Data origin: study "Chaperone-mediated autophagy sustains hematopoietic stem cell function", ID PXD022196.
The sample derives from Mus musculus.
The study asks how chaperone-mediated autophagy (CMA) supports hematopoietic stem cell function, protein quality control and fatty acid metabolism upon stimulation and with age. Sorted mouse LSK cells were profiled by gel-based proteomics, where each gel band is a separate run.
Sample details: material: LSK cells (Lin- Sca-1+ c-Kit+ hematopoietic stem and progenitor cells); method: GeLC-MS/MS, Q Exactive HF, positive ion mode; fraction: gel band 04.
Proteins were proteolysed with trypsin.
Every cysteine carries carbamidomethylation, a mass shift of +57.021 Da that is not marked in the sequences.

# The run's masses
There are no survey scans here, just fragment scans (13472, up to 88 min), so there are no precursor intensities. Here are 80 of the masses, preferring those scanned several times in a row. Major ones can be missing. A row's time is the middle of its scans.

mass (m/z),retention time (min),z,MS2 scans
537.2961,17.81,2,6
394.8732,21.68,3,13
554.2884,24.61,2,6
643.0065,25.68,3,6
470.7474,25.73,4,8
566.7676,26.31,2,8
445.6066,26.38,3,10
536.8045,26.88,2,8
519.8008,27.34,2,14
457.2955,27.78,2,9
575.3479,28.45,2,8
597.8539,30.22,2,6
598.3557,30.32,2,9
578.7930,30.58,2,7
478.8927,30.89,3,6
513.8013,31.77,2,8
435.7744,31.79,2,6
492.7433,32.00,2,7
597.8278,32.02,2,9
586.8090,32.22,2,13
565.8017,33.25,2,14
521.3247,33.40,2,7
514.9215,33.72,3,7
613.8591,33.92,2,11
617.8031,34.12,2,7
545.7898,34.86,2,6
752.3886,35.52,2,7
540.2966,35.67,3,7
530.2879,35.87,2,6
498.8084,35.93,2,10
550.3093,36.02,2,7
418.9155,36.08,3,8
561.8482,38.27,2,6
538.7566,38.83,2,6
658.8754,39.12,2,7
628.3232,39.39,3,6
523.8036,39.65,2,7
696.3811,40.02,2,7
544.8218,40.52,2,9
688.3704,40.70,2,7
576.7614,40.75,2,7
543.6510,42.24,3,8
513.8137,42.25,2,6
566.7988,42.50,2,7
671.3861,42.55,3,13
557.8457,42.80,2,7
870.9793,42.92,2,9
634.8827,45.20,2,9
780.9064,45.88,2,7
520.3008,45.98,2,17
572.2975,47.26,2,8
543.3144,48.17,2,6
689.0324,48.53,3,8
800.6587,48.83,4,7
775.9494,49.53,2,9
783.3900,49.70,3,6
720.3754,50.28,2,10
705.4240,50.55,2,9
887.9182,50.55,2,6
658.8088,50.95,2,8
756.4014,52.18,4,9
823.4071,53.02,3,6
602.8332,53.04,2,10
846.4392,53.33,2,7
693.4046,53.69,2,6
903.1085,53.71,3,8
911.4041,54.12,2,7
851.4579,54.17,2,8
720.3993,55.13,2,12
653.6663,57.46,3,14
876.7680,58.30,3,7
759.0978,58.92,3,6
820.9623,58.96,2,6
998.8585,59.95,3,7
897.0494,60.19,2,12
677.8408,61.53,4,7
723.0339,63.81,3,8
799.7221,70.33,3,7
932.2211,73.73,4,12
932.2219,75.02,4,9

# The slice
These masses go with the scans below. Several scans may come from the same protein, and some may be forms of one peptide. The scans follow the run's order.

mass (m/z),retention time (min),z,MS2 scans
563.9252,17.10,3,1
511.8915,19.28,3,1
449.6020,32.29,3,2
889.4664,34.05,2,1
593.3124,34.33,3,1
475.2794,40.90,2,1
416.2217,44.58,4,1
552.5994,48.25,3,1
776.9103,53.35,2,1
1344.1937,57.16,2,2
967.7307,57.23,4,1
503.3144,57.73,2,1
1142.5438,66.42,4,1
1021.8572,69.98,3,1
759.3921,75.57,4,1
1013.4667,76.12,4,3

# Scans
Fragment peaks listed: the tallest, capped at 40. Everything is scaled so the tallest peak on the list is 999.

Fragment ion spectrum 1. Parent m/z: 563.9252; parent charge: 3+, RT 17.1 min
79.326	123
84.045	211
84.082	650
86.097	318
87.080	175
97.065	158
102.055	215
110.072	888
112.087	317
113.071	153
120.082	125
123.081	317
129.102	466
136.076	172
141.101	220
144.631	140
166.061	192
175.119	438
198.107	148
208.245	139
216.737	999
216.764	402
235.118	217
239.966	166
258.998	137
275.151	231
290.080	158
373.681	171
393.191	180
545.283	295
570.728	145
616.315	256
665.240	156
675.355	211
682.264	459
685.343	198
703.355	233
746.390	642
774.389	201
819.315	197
Fragment matches:
m/z 84.045: immonium E-H2O
m/z 102.055: immonium E
m/z 110.072: immonium H
m/z 112.087: immonium R-NH3
m/z 136.076: immonium Y
m/z 175.119: y1
m/z 393.191: y3
m/z 545.283: b5
m/z 616.315: b6
m/z 665.240: y5-NH3
m/z 675.355: a7
m/z 682.264: y5
m/z 685.343: b7-H2O
m/z 703.355: b7
m/z 746.390: a8
m/z 774.389: b8
m/z 819.315: y6
Top candidate: RYPAGASAPHCEMSR
Posterior probability: 99%
Other candidates: -
Source protein: Tapasin (Tapbp, Q9R233)

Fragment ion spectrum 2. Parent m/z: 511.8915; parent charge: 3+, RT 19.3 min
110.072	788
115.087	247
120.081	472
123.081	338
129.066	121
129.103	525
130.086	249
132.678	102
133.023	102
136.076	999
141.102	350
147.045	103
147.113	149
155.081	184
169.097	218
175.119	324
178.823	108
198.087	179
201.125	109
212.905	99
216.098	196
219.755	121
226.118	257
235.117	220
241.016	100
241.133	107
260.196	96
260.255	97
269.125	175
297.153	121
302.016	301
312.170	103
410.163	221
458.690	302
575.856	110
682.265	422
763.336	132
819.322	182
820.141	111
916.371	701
Against scan 1, this peptide measures about 156.10 Da lighter. Recurring here: scan 1's y1, y5 and y6.
Fragment matches:
m/z 110.072: immonium H
m/z 129.066: internal AG
m/z 136.076: immonium Y
m/z 141.102: internal PA-CO
m/z 169.097: internal PA
m/z 175.119: y1
m/z 198.087: internal GAS-H2O
m/z 216.098: internal GAS
m/z 226.118: internal PAG
m/z 235.117: internal PH
m/z 297.153: internal PAGA
m/z 410.163: y6++
m/z 458.690: y7++
m/z 682.265: y5
m/z 819.322: y6
m/z 916.371: y7
Top candidate: YPAGASAPHCEMSR
Posterior probability: 90%
Other candidates: -
Source protein: Tapasin (Tapbp, Q9R233)

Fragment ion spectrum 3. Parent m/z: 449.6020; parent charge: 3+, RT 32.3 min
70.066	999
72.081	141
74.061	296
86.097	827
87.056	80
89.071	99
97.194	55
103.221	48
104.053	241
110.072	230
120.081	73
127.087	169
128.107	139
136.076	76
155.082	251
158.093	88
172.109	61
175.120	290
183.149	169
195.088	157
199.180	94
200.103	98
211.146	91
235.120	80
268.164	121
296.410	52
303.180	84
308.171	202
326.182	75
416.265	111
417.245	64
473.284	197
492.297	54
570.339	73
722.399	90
Fragment matches:
m/z 70.066: immonium P
m/z 74.061: immonium T
m/z 86.097: immonium L/I
m/z 110.072: immonium H
m/z 127.087: internal PG-CO
m/z 155.082: internal PG
m/z 158.093: y1-NH3
m/z 175.120: y1
m/z 195.088: b2
m/z 268.164: internal PGL
m/z 303.180: y3
m/z 308.171: b3
m/z 416.265: y4
m/z 473.284: y5
m/z 570.339: y6
Top candidate: GHLLLAATPGLAGR
Posterior probability: 99%
Other candidates: -
Source protein: Tapasin (Tapbp, Q9R233)

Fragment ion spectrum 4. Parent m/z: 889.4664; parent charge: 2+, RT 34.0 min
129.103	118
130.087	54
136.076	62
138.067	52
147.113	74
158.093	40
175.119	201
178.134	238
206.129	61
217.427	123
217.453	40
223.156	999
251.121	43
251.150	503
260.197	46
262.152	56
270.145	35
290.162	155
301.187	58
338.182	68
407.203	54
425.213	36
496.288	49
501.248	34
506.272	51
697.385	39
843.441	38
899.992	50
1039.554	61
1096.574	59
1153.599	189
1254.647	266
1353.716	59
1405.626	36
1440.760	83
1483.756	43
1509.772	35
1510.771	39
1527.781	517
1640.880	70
Fragment matches:
m/z 136.076: immonium Y
m/z 158.093: y1-NH3
m/z 175.119: y1
m/z 223.156: a2
m/z 251.150: b2
m/z 338.182: b3
m/z 407.203: b4-H2O
m/z 425.213: b4
m/z 501.248: y3
m/z 506.272: b5-H2O
m/z 843.441: y7
m/z 1039.554: y9
m/z 1096.574: y10
m/z 1153.599: y11
m/z 1254.647: y12
m/z 1353.716: y13
m/z 1440.760: b15
m/z 1509.772: y15-H2O
m/z 1510.771: y15-H2O iso1
m/z 1527.781: y15
m/z 1640.880: y16
Top candidate: HISSVTGGPVAAVTYYR
Posterior probability: 99%
Other candidates: -
Source protein: T-cell-specific guanine nucleotide triphosphate-binding protein 1 (Tgtp1, Q62293)

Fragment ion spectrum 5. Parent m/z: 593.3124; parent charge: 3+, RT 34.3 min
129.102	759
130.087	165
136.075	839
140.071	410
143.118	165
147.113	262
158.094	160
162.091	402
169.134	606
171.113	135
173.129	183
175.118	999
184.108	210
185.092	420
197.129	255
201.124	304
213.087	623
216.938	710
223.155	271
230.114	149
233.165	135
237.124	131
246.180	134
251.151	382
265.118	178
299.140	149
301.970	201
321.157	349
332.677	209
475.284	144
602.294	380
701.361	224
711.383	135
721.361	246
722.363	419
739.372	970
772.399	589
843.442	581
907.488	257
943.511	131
The same neutral mass as scan 4, in a different charge state and at about the same time. Recurring here: that scan's b2, y1 and y7.
Fragment matches:
m/z 136.075: immonium Y
m/z 143.118: internal VA-CO
m/z 158.094: y1-NH3
m/z 169.134: internal PV-CO
m/z 171.113: internal VA
m/z 173.129: internal IS-CO
m/z 175.118: y1
m/z 197.129: internal PV
m/z 201.124: internal IS
m/z 223.155: a2
m/z 237.124: internal TY-CO
m/z 251.151: b2
m/z 265.118: internal TY
m/z 321.157: y2-NH3
m/z 332.677: b7-H2O++
m/z 602.294: y4
m/z 701.361: y5
m/z 711.383: a8
m/z 721.361: b8-H2O
m/z 739.372: b8
m/z 772.399: y6
m/z 843.442: y7
Top candidate: HISSVTGGPVAAVTYYR
Posterior probability: 90%
Other candidates: -
Source protein: T-cell-specific guanine nucleotide triphosphate-binding protein 1 (Tgtp1, Q62293)

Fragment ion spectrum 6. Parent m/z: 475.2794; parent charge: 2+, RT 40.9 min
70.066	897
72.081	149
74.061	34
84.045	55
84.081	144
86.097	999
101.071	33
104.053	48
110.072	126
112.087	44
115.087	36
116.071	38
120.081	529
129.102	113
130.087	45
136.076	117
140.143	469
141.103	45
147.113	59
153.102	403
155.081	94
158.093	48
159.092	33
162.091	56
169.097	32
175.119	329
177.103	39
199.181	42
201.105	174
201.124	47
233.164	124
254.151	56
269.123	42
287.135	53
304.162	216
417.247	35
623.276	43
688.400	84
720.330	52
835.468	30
Fragment matches:
m/z 74.061: immonium T
m/z 84.045: immonium E-H2O
m/z 86.097: immonium L/I
m/z 112.087: immonium R-NH3
m/z 120.081: immonium F
m/z 158.093: y1-NH3
m/z 175.119: y1
m/z 233.164: a2
m/z 287.135: y2-NH3
m/z 304.162: y2
m/z 417.247: y3
m/z 688.400: y6
m/z 835.468: y7
Top candidate: LFGTLLER as its M+1 isotope
Posterior probability: 50%
Other candidates: LFGTILER as its M+1 isotope, probability 50%
The I/L forms fit the peaks equally well.
Source protein: Nucleolar complex protein 4 homolog (Noc4l, Q8BHY2) (or a close relative)

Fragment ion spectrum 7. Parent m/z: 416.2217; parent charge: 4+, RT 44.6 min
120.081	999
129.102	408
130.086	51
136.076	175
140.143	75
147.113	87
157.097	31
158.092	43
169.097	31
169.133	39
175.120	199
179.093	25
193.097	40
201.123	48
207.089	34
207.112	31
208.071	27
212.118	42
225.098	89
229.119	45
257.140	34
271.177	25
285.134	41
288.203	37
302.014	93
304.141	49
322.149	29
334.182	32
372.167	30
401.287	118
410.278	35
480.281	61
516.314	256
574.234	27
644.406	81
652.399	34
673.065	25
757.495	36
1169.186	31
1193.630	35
Fragment matches:
m/z 120.081: immonium F
m/z 158.092: y1-NH3
m/z 175.120: y1
m/z 201.123: internal DL-CO
m/z 207.089: internal SH-H2O
m/z 225.098: internal SH
m/z 229.119: internal DL
m/z 257.140: internal HF-CO
m/z 271.177: y2-NH3
m/z 285.134: internal HF
m/z 288.203: y2
m/z 304.141: internal PSH-H2O
m/z 322.149: internal PSH
m/z 372.167: internal SHF
m/z 401.287: y3
m/z 480.281: y8++
m/z 516.314: y4
m/z 644.406: y5
m/z 757.495: y6
m/z 1193.630: y10
Top candidate: FPSHFSSDLKDLLR
Posterior probability: 99%
Other candidates: -
Source protein: cAMP-dependent protein kinase catalytic subunit beta (Prkacb, P68181) (or a close relative)

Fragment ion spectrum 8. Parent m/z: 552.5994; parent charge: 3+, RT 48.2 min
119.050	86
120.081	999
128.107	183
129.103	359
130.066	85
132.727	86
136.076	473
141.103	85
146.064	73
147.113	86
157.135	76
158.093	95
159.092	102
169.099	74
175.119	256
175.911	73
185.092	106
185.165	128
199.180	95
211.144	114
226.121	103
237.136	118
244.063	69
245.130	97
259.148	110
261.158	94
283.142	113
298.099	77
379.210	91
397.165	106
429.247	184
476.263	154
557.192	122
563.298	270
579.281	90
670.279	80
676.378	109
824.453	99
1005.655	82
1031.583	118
Fragment matches:
m/z 120.081: immonium F
m/z 136.076: immonium Y
m/z 158.093: y1-NH3
m/z 175.119: y1
m/z 185.092: internal SP
m/z 237.136: b2
m/z 245.130: internal PF
m/z 298.099: internal HC
m/z 379.210: y3
m/z 397.165: b3
m/z 476.263: y4
m/z 557.192: b4
m/z 563.298: y5
m/z 670.279: b5
m/z 676.378: y6
Top candidate: VHCCLYFISPFGR
Posterior probability: 99%
Other candidates: -
Source protein: Septin-1 (Septin1, P42209)

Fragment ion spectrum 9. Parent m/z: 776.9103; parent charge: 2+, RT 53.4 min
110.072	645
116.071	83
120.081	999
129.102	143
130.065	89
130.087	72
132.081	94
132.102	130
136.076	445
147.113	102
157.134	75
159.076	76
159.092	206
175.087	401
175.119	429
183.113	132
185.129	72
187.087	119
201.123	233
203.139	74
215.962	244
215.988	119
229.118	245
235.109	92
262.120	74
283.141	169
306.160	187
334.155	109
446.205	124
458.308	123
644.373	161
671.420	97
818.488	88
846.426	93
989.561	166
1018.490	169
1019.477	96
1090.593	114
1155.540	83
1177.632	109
Fragment matches:
m/z 120.081: immonium F
m/z 175.119: y1
m/z 201.123: a2
m/z 229.118: b2
m/z 458.308: y4
m/z 671.420: y6
m/z 818.488: y7
m/z 989.561: y9
m/z 1090.593: y10
m/z 1177.632: y11
Top candidate: LDFSTGNFNVLAVR
Posterior probability: 99%
Other candidates: -
Source protein: Translocating chain-associated membrane protein 1 (Tram1, Q91V04)

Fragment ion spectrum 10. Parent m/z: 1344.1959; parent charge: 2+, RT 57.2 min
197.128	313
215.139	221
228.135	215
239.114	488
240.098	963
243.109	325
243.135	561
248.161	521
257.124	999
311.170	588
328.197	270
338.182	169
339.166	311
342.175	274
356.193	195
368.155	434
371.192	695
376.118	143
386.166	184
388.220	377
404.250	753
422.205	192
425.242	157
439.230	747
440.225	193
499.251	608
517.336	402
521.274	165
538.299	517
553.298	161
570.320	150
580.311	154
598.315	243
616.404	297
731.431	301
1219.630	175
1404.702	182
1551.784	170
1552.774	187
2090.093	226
Fragment matches: none made
Top candidate: no confident match

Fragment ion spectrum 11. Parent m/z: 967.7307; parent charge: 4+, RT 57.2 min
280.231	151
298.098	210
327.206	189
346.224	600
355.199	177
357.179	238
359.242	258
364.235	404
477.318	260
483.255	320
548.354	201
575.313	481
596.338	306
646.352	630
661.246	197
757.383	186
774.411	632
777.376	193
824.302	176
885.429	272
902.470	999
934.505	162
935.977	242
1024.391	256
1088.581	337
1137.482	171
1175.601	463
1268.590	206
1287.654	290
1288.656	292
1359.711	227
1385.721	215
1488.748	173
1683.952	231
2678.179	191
Fragment matches:
m/z 298.098: internal HC
m/z 355.199: internal PGSL
m/z 357.179: internal LDQ
m/z 359.242: y3
m/z 483.255: internal PGSLQ
m/z 575.313: y5
m/z 596.338: internal PGSLQI
m/z 646.352: y6
m/z 757.383: y7-NH3
m/z 774.411: y7
m/z 885.429: y8-NH3
m/z 902.470: y8
m/z 1088.581: y10
m/z 1175.601: y11
m/z 1268.590: y22-NH3++
m/z 1359.711: y13
m/z 1488.748: y14
Top candidate: YSPGSLQILDQLQLPEHCHYEALSSVQQASEAIR
Posterior probability: 90%
Other candidates: -
Source protein: Methylthioribose-1-phosphate isomerase (Mri1, Q9CQT1)

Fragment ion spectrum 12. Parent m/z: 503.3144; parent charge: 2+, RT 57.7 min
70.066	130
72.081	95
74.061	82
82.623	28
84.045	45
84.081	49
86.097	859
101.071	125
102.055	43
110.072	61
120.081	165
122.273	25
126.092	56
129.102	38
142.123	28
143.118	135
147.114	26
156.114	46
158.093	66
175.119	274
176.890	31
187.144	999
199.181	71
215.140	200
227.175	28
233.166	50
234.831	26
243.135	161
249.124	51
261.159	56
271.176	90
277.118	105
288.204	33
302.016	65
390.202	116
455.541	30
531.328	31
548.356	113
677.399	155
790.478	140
Fragment matches:
m/z 74.061: a1
m/z 84.045: immonium E-H2O
m/z 86.097: immonium L/I
m/z 102.055: immonium E
m/z 120.081: immonium F
m/z 158.093: y1-NH3
m/z 175.119: y1
m/z 187.144: a2
m/z 199.181: internal LI-CO
m/z 215.140: b2
m/z 227.175: internal LI
m/z 233.166: internal FL-CO
m/z 243.135: internal IE
m/z 249.124: internal EF-CO
m/z 261.159: internal FL
m/z 271.176: y2-NH3
m/z 277.118: internal EF
m/z 288.204: y2
m/z 390.202: internal IEF
m/z 531.328: y4-NH3
m/z 548.356: y4
m/z 677.399: y5
m/z 790.478: y6
Top candidate: TLIEFLLR as its M+1 isotope
Posterior probability: 85%
Other candidates: -
Source protein: Cytosol aminopeptidase (Lap3, Q9CPY7)

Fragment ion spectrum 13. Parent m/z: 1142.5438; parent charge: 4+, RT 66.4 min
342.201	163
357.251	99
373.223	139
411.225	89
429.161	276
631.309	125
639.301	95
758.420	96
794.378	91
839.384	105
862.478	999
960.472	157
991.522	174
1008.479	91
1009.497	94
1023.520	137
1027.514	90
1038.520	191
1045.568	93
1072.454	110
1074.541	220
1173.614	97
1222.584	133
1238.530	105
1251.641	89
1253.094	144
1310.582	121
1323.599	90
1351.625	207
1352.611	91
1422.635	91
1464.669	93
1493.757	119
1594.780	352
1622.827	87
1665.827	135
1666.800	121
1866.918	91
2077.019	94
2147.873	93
Fragment matches:
m/z 342.201: b3
m/z 357.251: y3
m/z 373.223: internal PFK
m/z 411.225: internal EPIA
m/z 429.161: internal PSDE
m/z 631.309: internal PYLEQ
m/z 639.301: internal PSDEPI
m/z 794.378: internal PYLEQY
m/z 960.472: y8
m/z 991.522: b9
m/z 1038.520: y18++
m/z 1222.584: y10
m/z 1251.641: b11
m/z 1464.669: y25-NH3++
m/z 1493.757: b13
m/z 1594.780: y13
m/z 1665.827: y14
Top candidate: IEVEQALAHPYLEQYYDPSDEPIAEAPFKFDMELDDLPK as its M+1 isotope
Posterior probability: 35%
Other candidates: IEVEQALAHPYLEQ(deam)YYDPSDEPIAEAPFKFDMELDDLPK, probability 25%
A deamidated peptide is hard to tell from a heavier isotope of the unmodified one.
Source protein: Mitogen-activated protein kinase 1 (Mapk1, P63085), if the peptide is right

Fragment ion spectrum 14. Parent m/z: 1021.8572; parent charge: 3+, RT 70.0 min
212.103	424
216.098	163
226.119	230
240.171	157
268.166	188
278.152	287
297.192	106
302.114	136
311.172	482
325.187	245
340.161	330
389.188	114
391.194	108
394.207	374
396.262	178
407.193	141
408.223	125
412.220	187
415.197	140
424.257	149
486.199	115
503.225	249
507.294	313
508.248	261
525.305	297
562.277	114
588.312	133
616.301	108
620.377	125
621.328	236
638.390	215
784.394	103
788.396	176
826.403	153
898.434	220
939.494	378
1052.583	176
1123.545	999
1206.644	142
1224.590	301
Fragment matches:
m/z 212.103: internal PN
m/z 216.098: internal TN
m/z 226.119: internal PQ
m/z 268.166: internal LPG
m/z 278.152: y2
m/z 297.192: a3
m/z 302.114: internal WD
m/z 311.172: y5++
m/z 325.187: b3
m/z 340.161: internal PQN
m/z 389.188: y3-H2O
m/z 396.262: a4
m/z 407.193: y3
m/z 412.220: internal PNVT
m/z 415.197: internal IWD
m/z 424.257: b4
m/z 503.225: internal PQNY
m/z 507.294: b5-H2O
m/z 508.248: y4
m/z 525.305: b5
m/z 562.277: y9++
m/z 620.377: b6-H2O
m/z 621.328: y5
m/z 638.390: b6
m/z 784.394: y6
m/z 898.434: y7
m/z 939.494: b8
m/z 1052.583: b9
m/z 1123.545: y9
m/z 1206.644: b11
m/z 1224.590: y10
Top candidate: LPNVTIWDLPGIGTTNFTPQNYLTEMK
Posterior probability: 99%
Other candidates: -
Source protein: T-cell-specific guanine nucleotide triphosphate-binding protein 1 (Tgtp1, Q62293)

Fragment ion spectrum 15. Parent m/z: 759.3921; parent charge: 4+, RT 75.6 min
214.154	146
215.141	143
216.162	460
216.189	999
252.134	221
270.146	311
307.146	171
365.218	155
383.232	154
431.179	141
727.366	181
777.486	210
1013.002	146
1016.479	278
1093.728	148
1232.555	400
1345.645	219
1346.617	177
Fragment matches:
m/z 215.141: b2
m/z 252.134: internal PAT-H2O
m/z 270.146: internal PAT
m/z 383.232: internal IPAT
m/z 727.366: y7
m/z 1016.479: y10
m/z 1232.555: y12
m/z 1345.645: y13
Top candidate: LTAFELVYEQIPATLITDSMAAAAMAHR
Posterior probability: 60%
Other candidates: -
Source protein: Methylthioribose-1-phosphate isomerase (Mri1, Q9CQT1), if the peptide is right

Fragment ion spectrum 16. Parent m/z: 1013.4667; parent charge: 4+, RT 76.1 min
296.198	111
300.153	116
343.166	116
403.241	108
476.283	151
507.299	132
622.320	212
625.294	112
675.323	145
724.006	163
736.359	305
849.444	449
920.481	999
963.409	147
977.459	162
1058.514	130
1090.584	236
Fragment matches: none made
Top candidate: unassigned

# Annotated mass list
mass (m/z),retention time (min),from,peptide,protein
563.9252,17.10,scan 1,RYPAGASAPHCEMSR,Tapbp
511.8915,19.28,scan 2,YPAGASAPHCEMSR,Tapbp
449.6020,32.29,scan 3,GHLLLAATPGLAGR,Tapbp
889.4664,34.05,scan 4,HISSVTGGPVAAVTYYR,Tgtp1
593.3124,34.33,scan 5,HISSVTGGPVAAVTYYR,Tgtp1
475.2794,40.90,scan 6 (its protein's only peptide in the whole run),LFGTLLER as its M+1 isotope (I or L uncertain),Noc4l (or a close relative) (rests on one peptide)
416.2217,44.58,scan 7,FPSHFSSDLKDLLR,Prkacb (or a close relative)
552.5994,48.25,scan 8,VHCCLYFISPFGR,Septin1
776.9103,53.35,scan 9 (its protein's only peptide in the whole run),LDFSTGNFNVLAVR,Tram1 (rests on one peptide)
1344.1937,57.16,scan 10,unlabelled,-
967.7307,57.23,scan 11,YSPGSLQILDQLQLPEHCHYEALSSVQQASEAIR,Mri1
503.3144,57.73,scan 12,TLIEFLLR as its M+1 isotope,Lap3
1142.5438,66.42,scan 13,IEVEQALAHPYLEQYYDPSDEPIAEAPFKFDMELDDLPK as its M+1 isotope (only a guess),"Mapk1, if the peptide is right"
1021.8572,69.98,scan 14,LPNVTIWDLPGIGTTNFTPQNYLTEMK,Tgtp1
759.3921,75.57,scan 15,LTAFELVYEQIPATLITDSMAAAAMAHR (uncertain),"Mri1, if the peptide is right"
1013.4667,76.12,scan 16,unlabelled,-

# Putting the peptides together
- Scans 1, 2 and 3: 3 peptides of Tapasin (Tapbp, Q9R233). These scans cover residues 84-98 and 217-230 of its 465 residues.
- Scans 4, 5 and 14: 2 peptides of T-cell-specific guanine nucleotide triphosphate-binding protein 1 (Tgtp1, Q62293). These scans cover residues 106-132 and 355-371 of its 415 residues.